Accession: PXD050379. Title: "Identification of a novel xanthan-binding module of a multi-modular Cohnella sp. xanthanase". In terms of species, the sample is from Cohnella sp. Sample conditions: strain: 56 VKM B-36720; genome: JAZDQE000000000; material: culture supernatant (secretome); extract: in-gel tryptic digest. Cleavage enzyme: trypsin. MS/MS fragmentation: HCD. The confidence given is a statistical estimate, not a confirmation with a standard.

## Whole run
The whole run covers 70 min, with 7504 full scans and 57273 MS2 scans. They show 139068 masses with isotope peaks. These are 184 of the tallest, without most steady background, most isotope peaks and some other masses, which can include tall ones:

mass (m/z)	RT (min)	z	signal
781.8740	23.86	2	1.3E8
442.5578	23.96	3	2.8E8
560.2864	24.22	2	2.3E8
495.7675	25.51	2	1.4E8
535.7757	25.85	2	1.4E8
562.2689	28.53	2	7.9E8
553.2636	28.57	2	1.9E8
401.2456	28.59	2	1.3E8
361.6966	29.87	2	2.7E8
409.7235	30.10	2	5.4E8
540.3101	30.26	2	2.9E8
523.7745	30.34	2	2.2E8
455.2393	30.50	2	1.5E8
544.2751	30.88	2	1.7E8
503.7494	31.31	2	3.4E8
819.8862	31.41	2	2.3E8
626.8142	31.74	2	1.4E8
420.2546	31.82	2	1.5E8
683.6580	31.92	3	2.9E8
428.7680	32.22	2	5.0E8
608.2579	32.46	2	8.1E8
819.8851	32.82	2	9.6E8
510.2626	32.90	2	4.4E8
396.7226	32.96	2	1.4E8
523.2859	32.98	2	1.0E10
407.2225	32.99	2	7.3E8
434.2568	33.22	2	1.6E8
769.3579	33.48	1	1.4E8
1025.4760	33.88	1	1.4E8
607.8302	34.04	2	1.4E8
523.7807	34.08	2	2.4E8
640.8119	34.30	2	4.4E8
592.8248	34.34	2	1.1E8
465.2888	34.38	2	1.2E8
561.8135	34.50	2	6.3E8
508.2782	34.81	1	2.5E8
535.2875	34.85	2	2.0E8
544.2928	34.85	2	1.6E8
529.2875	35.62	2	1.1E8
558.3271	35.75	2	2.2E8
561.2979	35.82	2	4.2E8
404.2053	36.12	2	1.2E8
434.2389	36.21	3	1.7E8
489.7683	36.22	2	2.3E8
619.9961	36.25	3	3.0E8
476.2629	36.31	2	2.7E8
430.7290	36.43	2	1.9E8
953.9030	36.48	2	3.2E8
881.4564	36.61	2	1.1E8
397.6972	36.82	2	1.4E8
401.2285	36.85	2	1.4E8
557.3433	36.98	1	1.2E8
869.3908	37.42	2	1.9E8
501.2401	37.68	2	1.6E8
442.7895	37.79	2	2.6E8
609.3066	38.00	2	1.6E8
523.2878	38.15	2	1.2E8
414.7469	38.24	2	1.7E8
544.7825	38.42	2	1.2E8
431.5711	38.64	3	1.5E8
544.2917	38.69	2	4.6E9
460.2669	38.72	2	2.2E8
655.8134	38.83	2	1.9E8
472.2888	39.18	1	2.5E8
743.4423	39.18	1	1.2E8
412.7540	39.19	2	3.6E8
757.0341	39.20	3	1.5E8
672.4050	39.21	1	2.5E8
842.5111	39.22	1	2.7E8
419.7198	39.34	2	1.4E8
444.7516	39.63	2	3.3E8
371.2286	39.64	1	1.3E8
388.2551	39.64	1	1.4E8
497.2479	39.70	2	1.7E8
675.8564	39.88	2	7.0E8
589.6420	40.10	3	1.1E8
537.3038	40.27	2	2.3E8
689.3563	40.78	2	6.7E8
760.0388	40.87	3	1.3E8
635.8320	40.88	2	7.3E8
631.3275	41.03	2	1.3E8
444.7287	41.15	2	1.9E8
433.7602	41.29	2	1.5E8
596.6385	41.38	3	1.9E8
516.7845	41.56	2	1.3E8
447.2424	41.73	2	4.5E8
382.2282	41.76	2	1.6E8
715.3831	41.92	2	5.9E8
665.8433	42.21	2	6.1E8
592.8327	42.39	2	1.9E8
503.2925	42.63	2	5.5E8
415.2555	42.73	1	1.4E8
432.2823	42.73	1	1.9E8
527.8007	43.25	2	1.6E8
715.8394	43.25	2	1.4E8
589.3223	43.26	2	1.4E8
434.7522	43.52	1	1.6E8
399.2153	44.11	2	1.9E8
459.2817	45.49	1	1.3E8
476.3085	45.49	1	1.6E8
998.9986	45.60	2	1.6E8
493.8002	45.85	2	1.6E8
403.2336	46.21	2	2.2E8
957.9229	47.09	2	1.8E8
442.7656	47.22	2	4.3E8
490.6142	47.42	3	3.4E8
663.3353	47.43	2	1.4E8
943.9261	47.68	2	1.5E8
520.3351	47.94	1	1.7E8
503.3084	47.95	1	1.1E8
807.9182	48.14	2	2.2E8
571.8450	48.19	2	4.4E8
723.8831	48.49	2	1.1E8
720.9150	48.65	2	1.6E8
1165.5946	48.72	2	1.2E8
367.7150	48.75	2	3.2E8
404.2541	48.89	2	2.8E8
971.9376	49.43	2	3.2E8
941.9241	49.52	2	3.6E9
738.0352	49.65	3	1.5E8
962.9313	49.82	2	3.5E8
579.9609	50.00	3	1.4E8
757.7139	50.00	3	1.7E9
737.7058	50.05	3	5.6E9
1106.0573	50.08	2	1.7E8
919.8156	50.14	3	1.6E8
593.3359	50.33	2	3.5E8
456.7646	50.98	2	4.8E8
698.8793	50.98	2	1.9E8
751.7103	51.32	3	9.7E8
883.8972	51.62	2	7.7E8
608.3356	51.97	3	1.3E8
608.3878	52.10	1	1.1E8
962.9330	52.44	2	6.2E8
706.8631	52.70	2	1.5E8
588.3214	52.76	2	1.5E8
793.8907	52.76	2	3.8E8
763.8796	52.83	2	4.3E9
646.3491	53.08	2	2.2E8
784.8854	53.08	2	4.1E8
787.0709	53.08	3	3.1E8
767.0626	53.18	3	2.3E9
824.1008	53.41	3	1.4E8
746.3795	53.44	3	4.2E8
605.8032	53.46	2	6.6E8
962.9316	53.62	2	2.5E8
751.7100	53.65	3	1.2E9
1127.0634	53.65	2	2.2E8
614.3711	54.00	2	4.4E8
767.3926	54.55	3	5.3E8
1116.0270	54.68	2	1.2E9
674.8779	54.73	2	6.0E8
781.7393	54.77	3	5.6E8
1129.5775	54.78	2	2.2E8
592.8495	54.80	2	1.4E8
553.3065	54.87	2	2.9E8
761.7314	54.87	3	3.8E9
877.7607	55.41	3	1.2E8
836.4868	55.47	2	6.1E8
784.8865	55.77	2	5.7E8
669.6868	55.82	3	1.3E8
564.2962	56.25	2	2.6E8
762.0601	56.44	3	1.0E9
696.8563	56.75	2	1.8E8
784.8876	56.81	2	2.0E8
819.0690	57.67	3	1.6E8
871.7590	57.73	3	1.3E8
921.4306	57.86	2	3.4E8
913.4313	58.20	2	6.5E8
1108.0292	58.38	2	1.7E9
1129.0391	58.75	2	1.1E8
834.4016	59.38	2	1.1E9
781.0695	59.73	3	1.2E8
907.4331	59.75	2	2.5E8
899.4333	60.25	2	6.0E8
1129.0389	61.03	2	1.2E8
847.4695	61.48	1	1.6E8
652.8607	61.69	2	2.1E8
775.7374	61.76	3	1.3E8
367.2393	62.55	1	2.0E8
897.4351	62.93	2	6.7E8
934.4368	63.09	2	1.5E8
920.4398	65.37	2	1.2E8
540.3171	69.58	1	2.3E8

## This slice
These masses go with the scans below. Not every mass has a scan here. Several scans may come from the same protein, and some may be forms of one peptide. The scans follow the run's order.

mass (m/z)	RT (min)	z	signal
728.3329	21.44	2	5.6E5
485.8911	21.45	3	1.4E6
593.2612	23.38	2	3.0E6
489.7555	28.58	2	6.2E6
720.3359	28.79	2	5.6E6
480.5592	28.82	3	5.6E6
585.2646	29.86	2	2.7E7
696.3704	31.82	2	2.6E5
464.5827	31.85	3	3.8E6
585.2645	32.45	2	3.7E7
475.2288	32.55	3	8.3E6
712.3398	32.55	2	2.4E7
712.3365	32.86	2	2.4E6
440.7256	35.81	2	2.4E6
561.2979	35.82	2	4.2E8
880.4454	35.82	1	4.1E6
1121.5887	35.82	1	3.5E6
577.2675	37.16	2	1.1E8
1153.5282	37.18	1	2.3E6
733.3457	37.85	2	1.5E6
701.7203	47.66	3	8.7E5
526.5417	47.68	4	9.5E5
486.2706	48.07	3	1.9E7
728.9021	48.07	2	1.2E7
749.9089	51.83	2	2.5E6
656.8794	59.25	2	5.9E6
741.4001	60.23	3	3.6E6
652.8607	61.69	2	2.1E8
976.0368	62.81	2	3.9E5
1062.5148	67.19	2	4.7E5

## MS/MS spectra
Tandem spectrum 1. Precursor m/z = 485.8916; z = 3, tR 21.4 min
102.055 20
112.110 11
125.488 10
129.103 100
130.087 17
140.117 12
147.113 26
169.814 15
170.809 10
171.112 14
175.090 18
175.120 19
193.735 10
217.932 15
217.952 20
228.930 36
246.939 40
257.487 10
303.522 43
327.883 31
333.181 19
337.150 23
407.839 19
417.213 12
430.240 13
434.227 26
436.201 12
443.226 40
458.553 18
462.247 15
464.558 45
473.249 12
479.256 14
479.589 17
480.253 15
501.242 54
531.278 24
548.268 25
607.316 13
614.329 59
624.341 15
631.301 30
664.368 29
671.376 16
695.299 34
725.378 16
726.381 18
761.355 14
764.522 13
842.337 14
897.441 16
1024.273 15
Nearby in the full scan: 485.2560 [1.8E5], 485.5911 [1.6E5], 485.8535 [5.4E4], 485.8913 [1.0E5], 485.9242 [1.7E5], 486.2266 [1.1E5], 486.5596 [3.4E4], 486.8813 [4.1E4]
Ranking:
- NRTELM[Oxidation]M[Oxidation]NTGEK: 0.99
Annotation:
- imm(E), 102.055
- y1-H2O, 129.103
- y1-NH3, 130.087
- y1, 147.113
- y3, 333.181
- y4, 434.227
- prec-CH4SO³⁺, 464.558
- a4, 473.249
- b4, 501.242
- y5, 548.268
- b5, 614.329
- y6-CH4SO, 631.301
- y6, 695.299
- b6, 761.355
- y7, 842.337

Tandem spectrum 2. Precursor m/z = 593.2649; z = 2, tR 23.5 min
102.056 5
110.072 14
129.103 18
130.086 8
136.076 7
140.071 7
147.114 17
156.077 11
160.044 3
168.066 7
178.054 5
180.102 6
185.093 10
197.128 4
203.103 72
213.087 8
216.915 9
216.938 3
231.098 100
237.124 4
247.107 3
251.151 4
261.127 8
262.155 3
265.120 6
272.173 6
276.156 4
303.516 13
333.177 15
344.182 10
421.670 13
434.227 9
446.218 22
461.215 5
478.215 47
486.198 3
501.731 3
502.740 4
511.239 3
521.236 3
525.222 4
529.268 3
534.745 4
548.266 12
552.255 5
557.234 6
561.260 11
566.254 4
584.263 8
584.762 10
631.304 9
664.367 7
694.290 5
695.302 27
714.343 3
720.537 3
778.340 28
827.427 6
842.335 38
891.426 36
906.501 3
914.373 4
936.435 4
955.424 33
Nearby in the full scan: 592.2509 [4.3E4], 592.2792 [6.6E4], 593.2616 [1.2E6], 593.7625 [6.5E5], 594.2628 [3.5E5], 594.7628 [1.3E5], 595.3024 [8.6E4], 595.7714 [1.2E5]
Compared with scan 1, the neutral mass is about 270.14 Da lighter. The peaks in common include that scan's y1, y3, y4, y5, y6 and y7. Moved by the same mass: that scan's b4 to 231.098 (b2 here).
Ranking:
- TELM[Oxidation]M[Oxidation]NTGEK: 0.99
Annotation:
- imm(E), 102.056
- y1-H2O, 129.103
- y1-NH3, 130.086
- y1, 147.114
- a2, 203.103
- b2-H2O, 213.087
- b2, 231.098
- internal-LM[Oxidation], 261.127
- y2, 276.156
- y3, 333.177
- b3, 344.182
- y7²⁺, 421.670
- y4, 434.227
- y8-CH4SO²⁺, 446.218
- y8²⁺, 478.215
- y5, 548.266
- prec-CH4SO²⁺, 561.260
- prec-H2O²⁺, 584.263
- prec-H2O²⁺ isotope, 584.762
- y6-CH4SO, 631.304
- y6, 695.302
- y7-CH4SO, 778.340
- y7, 842.335
- y8-CH4SO, 891.426
- y8, 955.424

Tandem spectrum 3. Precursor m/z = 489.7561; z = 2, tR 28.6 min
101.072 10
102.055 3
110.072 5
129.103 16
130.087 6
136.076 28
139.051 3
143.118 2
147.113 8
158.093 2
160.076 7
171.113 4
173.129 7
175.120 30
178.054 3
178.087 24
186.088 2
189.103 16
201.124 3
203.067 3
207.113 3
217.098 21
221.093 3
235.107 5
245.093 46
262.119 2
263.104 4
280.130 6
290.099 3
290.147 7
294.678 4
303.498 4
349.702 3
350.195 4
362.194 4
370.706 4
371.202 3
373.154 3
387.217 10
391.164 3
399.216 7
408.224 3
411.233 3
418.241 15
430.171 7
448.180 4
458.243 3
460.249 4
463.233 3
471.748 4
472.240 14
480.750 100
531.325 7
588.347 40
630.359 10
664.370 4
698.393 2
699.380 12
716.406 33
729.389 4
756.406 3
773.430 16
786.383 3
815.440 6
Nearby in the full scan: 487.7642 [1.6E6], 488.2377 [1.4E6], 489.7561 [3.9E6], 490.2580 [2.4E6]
Ranking:
- [Acetyl]-YGQGIKDR: 0.85
Annotation:
- imm(Q), 101.072
- imm(Y), 136.076
- internal-GI-CO, 143.118
- y1-NH3, 158.093
- internal-GI, 171.113
- y1, 175.120
- a1, 178.087
- internal-GQ, 186.088
- a2, 235.107
- b2-H2O, 245.093
- b2, 263.104
- y2, 290.147
- y5²⁺, 294.678
- y6-H2O²⁺, 349.702
- y6-NH3²⁺, 350.195
- b3-H2O, 373.154
- y7²⁺, 387.217
- b3, 391.164
- y3, 418.241
- b4-H2O, 430.171
- b4, 448.180
- prec-H2O²⁺, 480.750
- y4, 531.325
- y5, 588.347
- y6-H2O, 698.393
- y6-NH3, 699.380
- y6, 716.406
- y7-NH3, 756.406
- y7, 773.430
- b7-H2O, 786.383

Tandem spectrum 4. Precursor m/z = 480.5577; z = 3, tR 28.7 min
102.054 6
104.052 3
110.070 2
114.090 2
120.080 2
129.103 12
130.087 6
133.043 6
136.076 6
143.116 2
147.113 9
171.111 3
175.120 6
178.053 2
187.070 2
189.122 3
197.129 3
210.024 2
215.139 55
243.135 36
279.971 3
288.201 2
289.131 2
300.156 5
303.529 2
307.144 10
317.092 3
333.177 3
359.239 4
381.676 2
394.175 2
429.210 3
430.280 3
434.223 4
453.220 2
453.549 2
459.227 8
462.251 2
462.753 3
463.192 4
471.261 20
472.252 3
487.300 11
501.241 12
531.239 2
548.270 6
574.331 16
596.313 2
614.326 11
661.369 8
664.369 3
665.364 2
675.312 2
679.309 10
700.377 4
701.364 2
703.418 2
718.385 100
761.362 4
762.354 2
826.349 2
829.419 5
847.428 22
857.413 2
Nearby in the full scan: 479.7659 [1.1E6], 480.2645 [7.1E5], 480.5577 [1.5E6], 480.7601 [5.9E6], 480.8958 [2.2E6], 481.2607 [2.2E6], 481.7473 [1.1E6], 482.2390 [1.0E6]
Against scan 1, this peptide measures about 16.00 Da lighter. The peaks in common include that scan's b4, b5, b6, y1, y3, y4 and y5. Moved by the same mass: that scan's y6 to 679.309, y7 to 826.349.
Ranking:
- NRTELM[Oxidation]MNTGEK: 0.90
Annotation:
- imm(E), 102.054
- imm(M), 104.052
- y1-H2O, 129.103
- y1-NH3, 130.087
- y1, 147.113
- y3, 333.177
- y4, 434.223
- prec-CH4SO³⁺, 459.227
- b4, 501.241
- y5-NH3, 531.239
- y5, 548.270
- b5-H2O, 596.313
- b5, 614.326
- y6, 679.309
- b6, 761.362
- y7, 826.349

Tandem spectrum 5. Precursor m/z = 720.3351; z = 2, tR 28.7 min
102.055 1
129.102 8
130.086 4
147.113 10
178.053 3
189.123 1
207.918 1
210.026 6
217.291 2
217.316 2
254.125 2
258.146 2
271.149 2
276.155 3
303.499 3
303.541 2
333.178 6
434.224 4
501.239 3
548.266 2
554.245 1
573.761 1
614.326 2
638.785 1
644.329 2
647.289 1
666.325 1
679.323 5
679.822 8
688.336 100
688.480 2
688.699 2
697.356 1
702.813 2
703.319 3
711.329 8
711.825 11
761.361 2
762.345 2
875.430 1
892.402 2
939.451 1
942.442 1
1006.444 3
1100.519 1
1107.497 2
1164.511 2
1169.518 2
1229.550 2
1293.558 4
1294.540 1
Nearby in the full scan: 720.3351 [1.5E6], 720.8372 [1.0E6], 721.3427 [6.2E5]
Same neutral mass as scan 4, in a different charge state and at about the same time. Recurring here: that scan's b4, b5, b6, y1, y3, y4 and y5.
Ranking:
- NRTELM[Oxidation]MNTGEK: 0.95
Annotation:
- imm(E), 102.055
- y1-H2O, 129.102
- y1-NH3, 130.086
- y1, 147.113
- b2-NH3, 254.125
- y2-H2O, 258.146
- b2, 271.149
- y2, 276.155
- y3, 333.178
- y4, 434.224
- b4, 501.239
- y5, 548.266
- b9²⁺, 554.245
- b10-H2O²⁺, 573.761
- b5, 614.326
- b11²⁺, 647.289
- prec-CH4SO²⁺, 688.336
- prec-H2O²⁺, 711.329
- prec-NH3²⁺, 711.825
- b6, 761.361
- y7-CH4SO, 762.345
- y8-CH4SO, 875.430
- b7, 892.402
- b8-CH4SO, 942.442
- b8, 1006.444
- b10-CH4SO, 1100.519
- b9, 1107.497
- b10, 1164.511
- y10, 1169.518
- b11-CH4SO, 1229.550
- b11, 1293.558

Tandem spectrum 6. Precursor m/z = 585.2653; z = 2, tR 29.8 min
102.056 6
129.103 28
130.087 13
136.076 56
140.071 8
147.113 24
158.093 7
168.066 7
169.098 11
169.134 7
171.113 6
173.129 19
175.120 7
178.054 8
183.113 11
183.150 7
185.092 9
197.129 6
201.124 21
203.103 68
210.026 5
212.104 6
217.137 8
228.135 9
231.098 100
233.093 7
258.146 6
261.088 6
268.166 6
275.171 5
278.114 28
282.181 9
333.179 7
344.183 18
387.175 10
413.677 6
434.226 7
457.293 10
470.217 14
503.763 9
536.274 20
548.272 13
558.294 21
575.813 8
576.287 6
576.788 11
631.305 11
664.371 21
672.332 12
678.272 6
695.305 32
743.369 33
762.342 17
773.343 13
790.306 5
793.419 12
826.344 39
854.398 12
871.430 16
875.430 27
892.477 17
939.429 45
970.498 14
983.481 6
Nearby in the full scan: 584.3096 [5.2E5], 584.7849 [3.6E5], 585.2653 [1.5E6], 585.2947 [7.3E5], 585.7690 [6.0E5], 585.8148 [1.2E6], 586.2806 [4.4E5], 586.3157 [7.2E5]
Compared with scan 2, the neutral mass is about 16.00 Da lighter. Shared peaks include that scan's b2, b3, y1, y3, y4, y5 and y6. Moved by the same mass, divided by the ion's charge: scan 2's y7 to 826.344, y7²⁺ to 413.677, y8 to 939.429, y8²⁺ to 470.217.
Ranking:
- TELMM[Oxidation]NTGEK: 0.98
Annotation:
- imm(E), 102.056
- y1-H2O, 129.103
- y1-NH3, 130.087
- y1, 147.113
- a2, 203.103
- b2, 231.098
- y2-H2O, 258.146
- y3, 333.179
- b3, 344.183
- y7²⁺, 413.677
- y4, 434.226
- y8²⁺, 470.217
- y5, 548.272
- y6-CH4SO, 631.305
- y6-NH3, 678.272
- y6, 695.305
- y7-CH4SO, 762.342
- y7, 826.344
- y8-CH4SO, 875.430
- y8, 939.429

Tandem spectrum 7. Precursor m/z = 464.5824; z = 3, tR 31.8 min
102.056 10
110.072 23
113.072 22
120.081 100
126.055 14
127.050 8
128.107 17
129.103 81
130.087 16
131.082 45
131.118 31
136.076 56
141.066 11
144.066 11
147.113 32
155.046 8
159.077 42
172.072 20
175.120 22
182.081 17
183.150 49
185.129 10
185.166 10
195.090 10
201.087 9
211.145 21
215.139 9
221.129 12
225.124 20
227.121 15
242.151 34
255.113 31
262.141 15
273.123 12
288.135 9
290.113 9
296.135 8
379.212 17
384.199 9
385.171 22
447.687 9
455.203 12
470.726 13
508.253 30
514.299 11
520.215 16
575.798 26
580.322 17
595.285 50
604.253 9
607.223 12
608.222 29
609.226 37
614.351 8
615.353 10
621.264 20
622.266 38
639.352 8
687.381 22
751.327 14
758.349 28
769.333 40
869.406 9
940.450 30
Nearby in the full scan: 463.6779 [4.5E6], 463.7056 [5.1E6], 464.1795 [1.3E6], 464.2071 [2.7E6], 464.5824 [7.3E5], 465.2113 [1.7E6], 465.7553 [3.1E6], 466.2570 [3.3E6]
Ranking:
- LQPIASSDYKNR: 0.90
Annotation:
- imm(Y), 136.076
- y1, 175.120
- b2-NH3, 225.124
- b2, 242.151
- y10³⁺, 384.199
- y8²⁺, 470.726
- y10²⁺, 575.798
- y4, 580.322
- y7, 869.406
- y8, 940.450

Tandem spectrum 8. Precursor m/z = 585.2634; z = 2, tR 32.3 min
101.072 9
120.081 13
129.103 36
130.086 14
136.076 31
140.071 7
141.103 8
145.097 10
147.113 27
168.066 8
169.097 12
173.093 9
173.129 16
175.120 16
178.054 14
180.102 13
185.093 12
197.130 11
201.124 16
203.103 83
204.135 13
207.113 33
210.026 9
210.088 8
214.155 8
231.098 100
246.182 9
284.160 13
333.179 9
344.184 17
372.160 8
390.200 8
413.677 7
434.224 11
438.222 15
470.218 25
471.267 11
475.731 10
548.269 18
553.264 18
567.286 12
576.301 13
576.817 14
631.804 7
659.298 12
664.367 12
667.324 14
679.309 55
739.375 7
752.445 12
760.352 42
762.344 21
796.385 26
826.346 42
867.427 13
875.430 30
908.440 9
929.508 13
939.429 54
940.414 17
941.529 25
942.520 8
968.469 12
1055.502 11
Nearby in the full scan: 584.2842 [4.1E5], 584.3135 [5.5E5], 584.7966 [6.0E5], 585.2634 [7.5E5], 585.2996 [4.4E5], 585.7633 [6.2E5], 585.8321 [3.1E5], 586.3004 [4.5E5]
The same precursor as scan 6, but 3 min later. A modification may sit on another residue here, which would move the fragments between the two sites. The peaks in common include that scan's y1, y3, y4, y5, y7, y7²⁺, y8 and y8²⁺.
Ranking:
- TELM[Oxidation]MNTGEK: 0.98
Annotation:
- y1-H2O, 129.103
- y1-NH3, 130.086
- y1, 147.113
- a2, 203.103
- b2, 231.098
- y3, 333.179
- b3, 344.184
- y7²⁺, 413.677
- y4, 434.224
- y8-CH4SO²⁺, 438.222
- y8²⁺, 470.218
- y5, 548.269
- prec-CH4SO²⁺, 553.264
- y6, 679.309
- y7-CH4SO, 762.344
- y7, 826.346
- y8-CH4SO, 875.430
- y8, 939.429

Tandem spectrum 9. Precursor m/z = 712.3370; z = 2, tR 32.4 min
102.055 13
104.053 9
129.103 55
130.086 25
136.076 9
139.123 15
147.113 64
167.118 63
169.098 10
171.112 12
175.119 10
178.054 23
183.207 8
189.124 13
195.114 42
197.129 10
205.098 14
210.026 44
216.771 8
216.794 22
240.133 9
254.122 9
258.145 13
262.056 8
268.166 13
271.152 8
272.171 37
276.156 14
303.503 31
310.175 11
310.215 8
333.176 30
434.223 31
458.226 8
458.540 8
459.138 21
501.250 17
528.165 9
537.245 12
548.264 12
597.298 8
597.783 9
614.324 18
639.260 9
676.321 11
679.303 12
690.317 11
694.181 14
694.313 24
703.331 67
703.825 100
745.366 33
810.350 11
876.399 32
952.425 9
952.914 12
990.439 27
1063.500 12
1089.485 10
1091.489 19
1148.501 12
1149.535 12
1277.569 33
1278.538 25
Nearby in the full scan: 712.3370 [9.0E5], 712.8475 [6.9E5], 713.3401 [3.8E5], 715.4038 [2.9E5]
Compared with scan 4, the neutral mass is about 15.99 Da lighter. Shared peaks include that scan's b4, b5, y1, y3, y4, y5 and y6. Moved by the same mass: that scan's b6 to 745.366, y7 to 810.350.
Ranking:
- NRTELMMNTGEK: 0.99
Annotation:
- imm(E), 102.055
- imm(M), 104.053
- y1-H2O, 129.103
- y1-NH3, 130.086
- y1, 147.113
- b2-NH3, 254.122
- y2-H2O, 258.145
- b2, 271.152
- y2, 276.156
- y3, 333.176
- y4, 434.223
- b4, 501.250
- b9-H2O²⁺, 537.245
- y5, 548.264
- b5-NH3, 597.298
- b5, 614.324
- y6, 679.303
- prec-H2O²⁺, 703.331
- prec-NH3²⁺, 703.825
- b6, 745.366
- y7, 810.350
- b7, 876.399
- b8, 990.439
- a9, 1063.500
- b9, 1091.489
- b10, 1148.501
- b11, 1277.569

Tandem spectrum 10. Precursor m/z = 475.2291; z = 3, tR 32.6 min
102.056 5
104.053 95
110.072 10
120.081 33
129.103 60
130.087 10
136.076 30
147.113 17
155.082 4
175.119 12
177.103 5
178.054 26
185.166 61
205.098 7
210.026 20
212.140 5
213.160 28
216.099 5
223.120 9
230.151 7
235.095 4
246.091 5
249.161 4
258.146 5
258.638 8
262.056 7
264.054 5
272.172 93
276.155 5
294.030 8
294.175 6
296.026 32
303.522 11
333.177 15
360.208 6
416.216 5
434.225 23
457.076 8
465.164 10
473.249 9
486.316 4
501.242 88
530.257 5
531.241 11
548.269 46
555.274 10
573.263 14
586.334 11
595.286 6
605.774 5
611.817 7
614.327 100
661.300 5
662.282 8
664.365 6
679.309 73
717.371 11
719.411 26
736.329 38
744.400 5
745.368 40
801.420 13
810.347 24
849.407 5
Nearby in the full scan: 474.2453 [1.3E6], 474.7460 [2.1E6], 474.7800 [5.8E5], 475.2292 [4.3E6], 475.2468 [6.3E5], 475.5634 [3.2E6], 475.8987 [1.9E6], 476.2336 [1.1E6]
Same neutral mass as scan 9, in a different charge state and at about the same time. Shared peaks include scan 9's b6, y1, y2, y3, y4, y5, y6 and y7.
Ranking:
- NRTELMMNTGEK: 0.99
Annotation:
- imm(E), 102.056
- imm(M), 104.053
- y1-H2O, 129.103
- y1-NH3, 130.087
- y1, 147.113
- internal-NT, 216.099
- internal-MN, 246.091
- y2-H2O, 258.146
- y2, 276.155
- y3, 333.177
- y4-H2O, 416.216
- y4, 434.225
- a4, 473.249
- b4, 501.242
- y5-H2O, 530.257
- y5-NH3, 531.241
- y5, 548.269
- a5, 586.334
- b5, 614.327
- y6-H2O, 661.300
- y6-NH3, 662.282
- y6, 679.309
- a6, 717.371
- b6, 745.368
- y7, 810.347

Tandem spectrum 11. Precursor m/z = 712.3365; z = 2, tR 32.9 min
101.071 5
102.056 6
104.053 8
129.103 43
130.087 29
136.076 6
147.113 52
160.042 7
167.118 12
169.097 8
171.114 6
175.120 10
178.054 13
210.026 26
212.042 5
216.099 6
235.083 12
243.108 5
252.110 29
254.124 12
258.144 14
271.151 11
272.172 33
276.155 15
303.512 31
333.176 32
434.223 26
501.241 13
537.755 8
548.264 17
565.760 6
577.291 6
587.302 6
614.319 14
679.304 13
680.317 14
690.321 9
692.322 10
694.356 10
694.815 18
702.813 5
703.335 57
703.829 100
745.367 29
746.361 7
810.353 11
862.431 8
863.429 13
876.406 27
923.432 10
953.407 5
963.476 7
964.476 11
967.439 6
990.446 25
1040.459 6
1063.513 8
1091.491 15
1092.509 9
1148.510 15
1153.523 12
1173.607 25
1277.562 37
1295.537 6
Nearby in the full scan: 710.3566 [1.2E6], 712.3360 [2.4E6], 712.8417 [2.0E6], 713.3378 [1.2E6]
The same precursor as scan 9 and at about the same time. Recurring here: that scan's b11, y1, y2, y3, y4, y5, y6 and y7.
Ranking:
- NRTELMMNTGEK: 0.99
Annotation:
- imm(E), 102.056
- imm(M), 104.053
- y1-H2O, 129.103
- y1-NH3, 130.087
- y1, 147.113
- internal-NT, 216.099
- b2-NH3, 254.124
- y2-H2O, 258.144
- b2, 271.151
- y2, 276.155
- y3, 333.176
- y4, 434.223
- b4, 501.241
- y5, 548.264
- b10-H2O²⁺, 565.760
- b5, 614.319
- y6, 679.304
- prec-H2O²⁺, 703.335
- prec-NH3²⁺, 703.829
- b6, 745.367
- y7, 810.353
- b7, 876.406
- y8, 923.432
- b8, 990.446
- b9, 1091.491
- b10, 1148.510
- y10, 1153.523
- b11, 1277.562

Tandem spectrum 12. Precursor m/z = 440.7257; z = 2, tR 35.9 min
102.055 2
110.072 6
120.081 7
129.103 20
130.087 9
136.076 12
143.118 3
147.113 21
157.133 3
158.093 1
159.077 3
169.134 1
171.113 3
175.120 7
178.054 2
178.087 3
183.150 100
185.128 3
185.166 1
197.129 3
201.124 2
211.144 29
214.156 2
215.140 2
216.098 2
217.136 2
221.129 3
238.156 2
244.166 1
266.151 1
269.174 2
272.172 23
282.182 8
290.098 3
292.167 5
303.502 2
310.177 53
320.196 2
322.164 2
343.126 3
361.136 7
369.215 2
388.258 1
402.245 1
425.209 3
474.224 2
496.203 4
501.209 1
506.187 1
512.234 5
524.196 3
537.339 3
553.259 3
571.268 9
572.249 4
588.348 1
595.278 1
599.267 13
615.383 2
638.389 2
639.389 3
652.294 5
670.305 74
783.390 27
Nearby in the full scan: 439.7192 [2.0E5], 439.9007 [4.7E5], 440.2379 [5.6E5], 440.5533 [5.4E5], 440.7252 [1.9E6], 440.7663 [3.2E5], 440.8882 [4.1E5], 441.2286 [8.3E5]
Ranking:
- PIASSDYK: 0.99
Annotation:
- y1-H2O, 129.103
- y1-NH3, 130.087
- imm(Y), 136.076
- y1, 147.113
- internal-IA-CO, 157.133
- internal-AS, 159.077
- a2, 183.150
- internal-IA, 185.128
- b2, 211.144
- b3, 282.182
- internal-SSD, 290.098
- y2-H2O, 292.167
- y2, 310.177
- internal-ASSD, 361.136
- b4, 369.215
- y4, 512.234
- b6-H2O, 553.259
- b6, 571.268
- y5, 599.267
- y6-H2O, 652.294
- y6, 670.305
- y7, 783.390

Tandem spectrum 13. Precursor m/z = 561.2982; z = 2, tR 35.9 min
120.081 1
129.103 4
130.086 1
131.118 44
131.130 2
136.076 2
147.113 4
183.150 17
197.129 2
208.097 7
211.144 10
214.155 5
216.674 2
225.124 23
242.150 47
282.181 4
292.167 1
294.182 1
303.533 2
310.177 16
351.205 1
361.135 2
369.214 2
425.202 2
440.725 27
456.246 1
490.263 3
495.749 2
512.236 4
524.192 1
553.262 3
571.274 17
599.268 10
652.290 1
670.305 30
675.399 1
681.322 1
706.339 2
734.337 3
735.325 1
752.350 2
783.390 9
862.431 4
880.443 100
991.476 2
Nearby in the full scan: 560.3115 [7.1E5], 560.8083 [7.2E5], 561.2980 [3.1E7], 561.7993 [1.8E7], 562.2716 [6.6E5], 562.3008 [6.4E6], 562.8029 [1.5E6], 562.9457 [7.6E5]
Compared with scan 12, the neutral mass is about 241.14 Da heavier. The two peak together, so the shorter may have broken off the longer in the ion source. Shared peaks include that scan's y1, y2, y4, y5, y6 and y7.
Ranking:
- LQPIASSDYK: 0.99
Annotation:
- y1-H2O, 129.103
- y1-NH3, 130.086
- imm(Y), 136.076
- y1, 147.113
- internal-PI-CO, 183.150
- internal-PI, 211.144
- a2, 214.155
- b2-NH3, 225.124
- b2, 242.150
- internal-PIA, 282.181
- y2-H2O, 292.167
- y2, 310.177
- internal-ASSD, 361.135
- internal-PIAS, 369.214
- y3, 425.202
- y8²⁺, 440.725
- internal-PIASS, 456.246
- y9-H2O²⁺, 495.749
- y4, 512.236
- internal-PIASSD, 571.274
- y5, 599.268
- y6-H2O, 652.290
- y6, 670.305
- y7, 783.390
- y8-H2O, 862.431
- y8, 880.443
- y9-NH3, 991.476

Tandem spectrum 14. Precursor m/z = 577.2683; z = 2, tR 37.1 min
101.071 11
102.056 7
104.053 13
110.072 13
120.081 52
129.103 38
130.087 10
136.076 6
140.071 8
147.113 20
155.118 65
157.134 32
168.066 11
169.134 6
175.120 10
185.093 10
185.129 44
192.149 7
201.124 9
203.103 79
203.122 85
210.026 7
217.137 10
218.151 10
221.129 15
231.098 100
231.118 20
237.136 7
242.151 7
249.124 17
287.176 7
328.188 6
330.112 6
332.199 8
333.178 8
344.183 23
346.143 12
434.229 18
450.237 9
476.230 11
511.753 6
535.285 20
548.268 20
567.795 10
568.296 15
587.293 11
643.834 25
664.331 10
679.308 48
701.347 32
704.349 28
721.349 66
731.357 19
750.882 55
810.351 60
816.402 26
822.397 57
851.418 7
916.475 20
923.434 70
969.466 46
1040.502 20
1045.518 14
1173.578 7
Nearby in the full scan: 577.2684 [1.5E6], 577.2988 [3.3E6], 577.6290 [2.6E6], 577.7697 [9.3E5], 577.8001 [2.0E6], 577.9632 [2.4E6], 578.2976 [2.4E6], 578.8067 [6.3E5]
Against scan 8, the neutral mass is about 15.99 Da lighter. Recurring here: that scan's b2, b3, y1, y3, y4, y5 and y6. Moved by the same mass: that scan's y7 to 810.351, y8 to 923.434.
Ranking:
- TELMMNTGEK: 0.99
Annotation:
- imm(E), 102.056
- imm(M), 104.053
- y1-H2O, 129.103
- y1-NH3, 130.087
- y1, 147.113
- a2, 203.103
- b2, 231.098
- y3, 333.178
- b3, 344.183
- y4, 434.229
- y5, 548.268
- y6, 679.308
- y7, 810.351
- y8, 923.434

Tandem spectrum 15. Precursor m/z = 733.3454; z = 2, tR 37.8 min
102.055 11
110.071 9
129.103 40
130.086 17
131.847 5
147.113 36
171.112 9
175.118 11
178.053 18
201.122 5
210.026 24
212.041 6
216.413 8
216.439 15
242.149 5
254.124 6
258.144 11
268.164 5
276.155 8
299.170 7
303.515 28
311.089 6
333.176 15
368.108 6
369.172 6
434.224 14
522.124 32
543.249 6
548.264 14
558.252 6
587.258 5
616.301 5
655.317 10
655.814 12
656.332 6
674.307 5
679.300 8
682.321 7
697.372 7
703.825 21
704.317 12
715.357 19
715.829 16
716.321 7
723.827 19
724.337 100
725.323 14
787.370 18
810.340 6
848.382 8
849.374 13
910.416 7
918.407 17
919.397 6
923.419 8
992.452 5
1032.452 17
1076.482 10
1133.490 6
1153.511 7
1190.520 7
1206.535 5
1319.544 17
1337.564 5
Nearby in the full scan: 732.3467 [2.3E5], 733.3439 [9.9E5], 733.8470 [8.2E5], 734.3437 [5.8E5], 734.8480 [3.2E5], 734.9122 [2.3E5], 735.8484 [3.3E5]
Against scan 10, this peptide measures about 42.01 Da heavier. Recurring here: that scan's y1, y2, y3, y4, y5, y6 and y7. Moved by the same mass: scan 10's b4 to 543.249, b5 to 656.332, b6 to 787.370.
Ranking:
- [Acetyl]-NRTELMMNTGEK: 0.80
Annotation:
- imm(E), 102.055
- y1-H2O, 129.103
- y1-NH3, 130.086
- y1, 147.113
- y2-H2O, 258.144
- y2, 276.155
- y3, 333.176
- y4, 434.224
- b4, 543.249
- y5, 548.264
- b9-H2O²⁺, 558.252
- b10-NH3²⁺, 587.258
- y11²⁺, 655.317
- y11²⁺ isotope, 655.814
- b5, 656.332
- y6, 679.300
- prec-H2O²⁺, 724.337
- b6, 787.370
- y7, 810.340
- b7, 918.407
- y8, 923.419
- b8, 1032.452
- b9, 1133.490
- y10, 1153.511
- b10, 1190.520
- b11, 1319.544

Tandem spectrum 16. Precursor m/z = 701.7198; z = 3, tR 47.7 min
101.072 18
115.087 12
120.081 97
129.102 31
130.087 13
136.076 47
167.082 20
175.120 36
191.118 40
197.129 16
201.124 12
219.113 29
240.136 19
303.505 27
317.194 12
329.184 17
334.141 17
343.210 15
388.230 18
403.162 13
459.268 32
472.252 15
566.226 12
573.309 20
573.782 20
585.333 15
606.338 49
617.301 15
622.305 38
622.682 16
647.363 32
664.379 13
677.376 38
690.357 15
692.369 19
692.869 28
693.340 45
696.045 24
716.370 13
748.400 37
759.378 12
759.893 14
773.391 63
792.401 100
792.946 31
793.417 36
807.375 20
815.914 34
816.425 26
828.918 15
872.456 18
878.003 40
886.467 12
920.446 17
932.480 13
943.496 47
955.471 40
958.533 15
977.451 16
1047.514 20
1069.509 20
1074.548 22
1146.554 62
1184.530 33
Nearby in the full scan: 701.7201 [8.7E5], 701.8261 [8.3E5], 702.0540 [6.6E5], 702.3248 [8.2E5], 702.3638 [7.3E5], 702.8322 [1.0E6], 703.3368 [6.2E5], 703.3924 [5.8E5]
Ranking:
- YGQGIKDRLNPLYLEAPR: 0.99
Annotation:
- imm(Q), 101.072
- imm(Y), 136.076
- y1, 175.120
- y3, 343.210
- y4, 472.252
- b10²⁺, 573.309
- y5, 585.333
- b6, 647.363
- prec-NH3³⁺, 696.045
- y6, 748.400
- y13²⁺, 792.946
- b15-NH3²⁺, 872.456
- y15²⁺, 878.003
- y8, 958.533

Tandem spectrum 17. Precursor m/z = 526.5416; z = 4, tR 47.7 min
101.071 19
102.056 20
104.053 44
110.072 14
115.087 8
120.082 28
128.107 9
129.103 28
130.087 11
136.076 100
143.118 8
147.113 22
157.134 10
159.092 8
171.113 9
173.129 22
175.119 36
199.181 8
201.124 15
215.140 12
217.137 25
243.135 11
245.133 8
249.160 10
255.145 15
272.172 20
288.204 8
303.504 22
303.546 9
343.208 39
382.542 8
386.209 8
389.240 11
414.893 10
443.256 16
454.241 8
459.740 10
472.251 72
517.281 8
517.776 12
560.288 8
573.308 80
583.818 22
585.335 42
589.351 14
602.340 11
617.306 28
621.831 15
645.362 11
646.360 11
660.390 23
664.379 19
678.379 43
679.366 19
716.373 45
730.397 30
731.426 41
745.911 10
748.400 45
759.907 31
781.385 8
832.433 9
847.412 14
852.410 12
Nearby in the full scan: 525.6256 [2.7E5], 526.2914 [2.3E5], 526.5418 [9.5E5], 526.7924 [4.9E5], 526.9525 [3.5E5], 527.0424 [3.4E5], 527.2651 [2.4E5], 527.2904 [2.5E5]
Same neutral mass as scan 16, at another charge and at about the same time. Shared peaks include scan 16's b10²⁺, y1, y3, y4, y5 and y6.
Ranking:
- YGQGIKDRLNPLYLEAPR: 0.99
Annotation:
- imm(Q), 101.071
- imm(E), 102.056
- imm(Y), 136.076
- internal-GI-CO, 143.118
- internal-GI, 171.113
- y1, 175.119
- internal-LE-CO, 215.140
- internal-LE, 243.135
- y2-NH3, 255.145
- y2, 272.172
- y3, 343.208
- b10³⁺, 382.542
- b11³⁺, 414.893
- y4-H2O, 454.241
- b8²⁺, 459.740
- y4, 472.251
- b10²⁺, 573.308
- y5, 585.335
- b11²⁺, 621.831
- b12²⁺, 678.379
- y6-H2O, 730.397
- y6, 748.400
- b13²⁺, 759.907

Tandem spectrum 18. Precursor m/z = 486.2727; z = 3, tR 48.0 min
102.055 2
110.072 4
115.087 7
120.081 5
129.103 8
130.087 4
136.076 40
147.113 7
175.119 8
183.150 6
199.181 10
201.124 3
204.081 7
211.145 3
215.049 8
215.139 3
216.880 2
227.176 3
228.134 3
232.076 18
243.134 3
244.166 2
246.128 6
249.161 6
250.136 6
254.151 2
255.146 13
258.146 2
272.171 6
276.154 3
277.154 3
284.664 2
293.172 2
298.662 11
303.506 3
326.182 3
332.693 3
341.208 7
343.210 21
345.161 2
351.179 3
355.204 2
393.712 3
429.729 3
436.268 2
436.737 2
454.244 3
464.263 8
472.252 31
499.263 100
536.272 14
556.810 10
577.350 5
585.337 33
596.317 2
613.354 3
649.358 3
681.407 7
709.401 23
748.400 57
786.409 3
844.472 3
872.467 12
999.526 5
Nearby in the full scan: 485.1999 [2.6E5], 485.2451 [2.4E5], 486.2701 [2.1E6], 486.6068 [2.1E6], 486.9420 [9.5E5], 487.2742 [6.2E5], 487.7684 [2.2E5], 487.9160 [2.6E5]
Against scan 17, the neutral mass is about 646.34 Da lighter. The peaks in common include scan 17's y1, y2, y3, y4, y5 and y6. Moved by the same mass, divided by the ion's charge: that scan's b10²⁺ to 250.136 (b4²⁺ here), b11²⁺ to 298.662 (b5²⁺ here), b12²⁺ to 355.204 (b6²⁺ here), b13²⁺ to 436.737 (b7²⁺ here).
Ranking:
- DRLNPLYLEAPR: 0.99
Annotation:
- imm(E), 102.055
- imm(Y), 136.076
- y1, 175.119
- internal-PL-CO, 183.150
- internal-PL, 211.145
- internal-LE-CO, 215.139
- internal-LN, 228.134
- internal-LE, 243.134
- internal-LY-CO, 249.161
- b4²⁺, 250.136
- y2-NH3, 255.146
- y2, 272.171
- internal-LY, 277.154
- y5²⁺, 293.172
- b5²⁺, 298.662
- y3-NH3, 326.182
- y3, 343.210
- b6²⁺, 355.204
- b7²⁺, 436.737
- y4-H2O, 454.244
- y4, 472.252
- b4, 499.263
- y5, 585.337
- b5, 596.317
- a6, 681.407
- b6, 709.401
- y6, 748.400
- a7, 844.472
- b7, 872.467

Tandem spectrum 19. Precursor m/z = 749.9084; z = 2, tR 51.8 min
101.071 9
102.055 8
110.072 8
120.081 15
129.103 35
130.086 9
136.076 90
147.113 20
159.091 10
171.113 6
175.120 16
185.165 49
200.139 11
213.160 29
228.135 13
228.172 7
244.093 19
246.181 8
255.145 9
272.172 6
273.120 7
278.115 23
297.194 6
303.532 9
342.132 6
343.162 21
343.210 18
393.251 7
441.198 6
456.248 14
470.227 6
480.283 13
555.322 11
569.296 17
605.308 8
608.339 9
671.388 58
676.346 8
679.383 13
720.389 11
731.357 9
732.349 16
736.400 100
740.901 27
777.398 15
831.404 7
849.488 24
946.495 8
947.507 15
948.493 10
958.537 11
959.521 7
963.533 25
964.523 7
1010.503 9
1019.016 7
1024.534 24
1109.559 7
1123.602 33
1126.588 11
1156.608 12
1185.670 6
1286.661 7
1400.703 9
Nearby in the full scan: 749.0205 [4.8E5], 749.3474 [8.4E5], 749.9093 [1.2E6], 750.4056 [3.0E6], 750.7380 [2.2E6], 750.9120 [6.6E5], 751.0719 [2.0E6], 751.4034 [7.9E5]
Against scan 18, the neutral mass is about 42.01 Da heavier. Recurring here: scan 18's y1, y2 and y3.
Ranking:
- [Acetyl]-DRLNPLYLEAPR: 0.75
Annotation:
- imm(E), 102.055
- imm(Y), 136.076
- y1, 175.120
- y2-NH3, 255.145
- y2, 272.172
- y3, 343.210
- y11²⁺, 671.388
- prec-H2O²⁺, 740.901
- y8, 958.537
- b9, 1156.608
- y10, 1185.670

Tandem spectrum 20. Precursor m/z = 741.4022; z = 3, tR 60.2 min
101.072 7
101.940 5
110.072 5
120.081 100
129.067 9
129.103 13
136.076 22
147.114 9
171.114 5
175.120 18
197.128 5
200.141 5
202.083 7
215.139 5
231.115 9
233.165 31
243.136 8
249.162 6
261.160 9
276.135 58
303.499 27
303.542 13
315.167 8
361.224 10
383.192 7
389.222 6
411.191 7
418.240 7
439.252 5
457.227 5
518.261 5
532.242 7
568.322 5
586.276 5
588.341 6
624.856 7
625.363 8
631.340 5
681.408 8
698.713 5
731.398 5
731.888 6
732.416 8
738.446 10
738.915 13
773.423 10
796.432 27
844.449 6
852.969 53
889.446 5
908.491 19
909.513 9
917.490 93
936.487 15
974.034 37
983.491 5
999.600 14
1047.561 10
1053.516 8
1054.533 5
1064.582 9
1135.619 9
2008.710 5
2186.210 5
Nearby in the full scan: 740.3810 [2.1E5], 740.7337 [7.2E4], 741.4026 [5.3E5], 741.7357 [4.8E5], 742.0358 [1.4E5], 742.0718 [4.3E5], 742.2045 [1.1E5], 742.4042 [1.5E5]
Ranking: no confident match

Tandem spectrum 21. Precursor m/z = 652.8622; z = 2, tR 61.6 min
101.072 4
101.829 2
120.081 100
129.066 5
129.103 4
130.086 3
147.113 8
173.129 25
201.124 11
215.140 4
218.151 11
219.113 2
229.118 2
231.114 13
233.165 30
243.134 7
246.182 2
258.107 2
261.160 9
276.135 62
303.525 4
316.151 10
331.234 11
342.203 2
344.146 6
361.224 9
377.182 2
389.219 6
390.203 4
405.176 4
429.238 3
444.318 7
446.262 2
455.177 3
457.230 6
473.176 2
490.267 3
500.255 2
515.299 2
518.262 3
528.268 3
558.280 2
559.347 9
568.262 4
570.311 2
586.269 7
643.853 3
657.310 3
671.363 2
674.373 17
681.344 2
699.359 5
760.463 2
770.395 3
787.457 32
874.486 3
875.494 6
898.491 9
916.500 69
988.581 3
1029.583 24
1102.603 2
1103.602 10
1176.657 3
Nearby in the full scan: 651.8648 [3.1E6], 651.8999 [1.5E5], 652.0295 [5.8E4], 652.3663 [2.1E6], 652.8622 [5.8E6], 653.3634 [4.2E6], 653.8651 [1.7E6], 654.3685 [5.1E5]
Ranking: unknown

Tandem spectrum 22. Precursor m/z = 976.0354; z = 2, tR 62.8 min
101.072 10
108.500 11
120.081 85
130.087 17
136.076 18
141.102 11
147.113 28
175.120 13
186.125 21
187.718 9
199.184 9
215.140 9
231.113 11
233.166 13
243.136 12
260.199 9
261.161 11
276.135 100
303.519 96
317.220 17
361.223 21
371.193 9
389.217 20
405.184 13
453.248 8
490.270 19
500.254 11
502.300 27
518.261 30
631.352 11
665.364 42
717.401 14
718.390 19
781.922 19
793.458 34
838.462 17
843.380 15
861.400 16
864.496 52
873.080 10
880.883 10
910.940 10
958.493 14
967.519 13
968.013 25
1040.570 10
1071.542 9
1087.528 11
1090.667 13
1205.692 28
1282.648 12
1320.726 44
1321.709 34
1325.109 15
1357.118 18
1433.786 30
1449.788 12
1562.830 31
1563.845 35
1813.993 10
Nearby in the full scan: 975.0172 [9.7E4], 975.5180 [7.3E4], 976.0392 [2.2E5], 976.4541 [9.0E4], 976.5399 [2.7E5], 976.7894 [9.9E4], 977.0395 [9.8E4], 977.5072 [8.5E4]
Ranking: not identified

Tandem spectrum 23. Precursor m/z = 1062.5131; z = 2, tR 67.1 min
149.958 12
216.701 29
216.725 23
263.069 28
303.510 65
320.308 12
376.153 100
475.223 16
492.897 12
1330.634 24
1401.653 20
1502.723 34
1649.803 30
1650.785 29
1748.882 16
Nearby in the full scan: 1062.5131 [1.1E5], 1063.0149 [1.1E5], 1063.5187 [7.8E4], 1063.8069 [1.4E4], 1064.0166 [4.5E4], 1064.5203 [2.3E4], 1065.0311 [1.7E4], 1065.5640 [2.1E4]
Ranking:
- M[Oxidation]DLVFTASW[Dioxidation]LNFFGNVSK: 0.35
Annotation:
- b2, 263.069
- b3, 376.153
- b4, 475.223
- y11, 1330.634
- y12, 1401.653
- y13, 1502.723
- y14, 1649.803
- y15, 1748.882

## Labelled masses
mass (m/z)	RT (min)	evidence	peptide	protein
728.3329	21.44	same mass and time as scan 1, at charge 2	NRTELM[Oxidation]M[Oxidation]NTGEK	ABC transporter substrate-binding protein (A0ABT6TMN1)
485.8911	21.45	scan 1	NRTELM[Oxidation]M[Oxidation]NTGEK	ABC transporter substrate-binding protein (A0ABT6TMN1)
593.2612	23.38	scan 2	TELM[Oxidation]M[Oxidation]NTGEK	ABC transporter substrate-binding protein (A0ABT6TMN1)
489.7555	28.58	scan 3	[Acetyl]-YGQGIKDR	ABC transporter substrate-binding protein (A0ABT6TMN1)
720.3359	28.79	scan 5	NRTELM[Oxidation]MNTGEK	ABC transporter substrate-binding protein (A0ABT6TMN1)
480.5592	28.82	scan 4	NRTELM[Oxidation]MNTGEK	ABC transporter substrate-binding protein (A0ABT6TMN1)
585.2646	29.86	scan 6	TELMM[Oxidation]NTGEK	ABC transporter substrate-binding protein (A0ABT6TMN1)
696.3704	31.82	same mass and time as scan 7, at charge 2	LQPIASSDYKNR	ABC transporter substrate-binding protein (A0ABT6TMN1)
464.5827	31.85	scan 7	LQPIASSDYKNR	ABC transporter substrate-binding protein (A0ABT6TMN1)
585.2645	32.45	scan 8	TELM[Oxidation]MNTGEK	ABC transporter substrate-binding protein (A0ABT6TMN1)
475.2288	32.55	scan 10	NRTELMMNTGEK	ABC transporter substrate-binding protein (A0ABT6TMN1)
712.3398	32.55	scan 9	NRTELMMNTGEK	ABC transporter substrate-binding protein (A0ABT6TMN1)
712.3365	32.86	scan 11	NRTELMMNTGEK	ABC transporter substrate-binding protein (A0ABT6TMN1)
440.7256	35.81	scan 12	PIASSDYK	ABC transporter substrate-binding protein (A0ABT6TMN1)
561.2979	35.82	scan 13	LQPIASSDYK	ABC transporter substrate-binding protein (A0ABT6TMN1)
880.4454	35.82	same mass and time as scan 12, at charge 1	PIASSDYK	ABC transporter substrate-binding protein (A0ABT6TMN1)
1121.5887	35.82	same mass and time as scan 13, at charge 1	LQPIASSDYK	ABC transporter substrate-binding protein (A0ABT6TMN1)
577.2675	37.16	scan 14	TELMMNTGEK	ABC transporter substrate-binding protein (A0ABT6TMN1)
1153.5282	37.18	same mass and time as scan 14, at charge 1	TELMMNTGEK	ABC transporter substrate-binding protein (A0ABT6TMN1)
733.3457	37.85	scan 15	[Acetyl]-NRTELMMNTGEK (uncertain)	ABC transporter substrate-binding protein (A0ABT6TMN1), if the peptide is right
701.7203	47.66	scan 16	YGQGIKDRLNPLYLEAPR	ABC transporter substrate-binding protein (A0ABT6TMN1)
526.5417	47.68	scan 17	YGQGIKDRLNPLYLEAPR	ABC transporter substrate-binding protein (A0ABT6TMN1)
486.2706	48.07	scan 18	DRLNPLYLEAPR	ABC transporter substrate-binding protein (A0ABT6TMN1)
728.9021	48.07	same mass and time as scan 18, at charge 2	DRLNPLYLEAPR	ABC transporter substrate-binding protein (A0ABT6TMN1)
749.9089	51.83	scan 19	[Acetyl]-DRLNPLYLEAPR (uncertain)	ABC transporter substrate-binding protein (A0ABT6TMN1), if the peptide is right
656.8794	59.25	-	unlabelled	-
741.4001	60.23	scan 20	unlabelled	-
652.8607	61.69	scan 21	unlabelled	-
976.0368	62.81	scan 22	unlabelled	-
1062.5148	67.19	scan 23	M[Oxidation]DLVFTASW[Dioxidation]LNFFGNVSK (only a guess)	ABC transporter substrate-binding protein (A0ABT6TMN1), if the peptide is right

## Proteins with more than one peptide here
- Scans 1, 2, 3, 4, 5, 6, 7, 8, 9, 10, 11, 12, 13, 14, 16, 17 and 18: 8 peptides of ABC transporter substrate-binding protein (KB449_19570, A0ABT6TMN1, Cohnella hashimotonis). These scans cover residues 104-125 and 156-173 of its 538 residues. Scans 15, 19 and 23 may belong here too.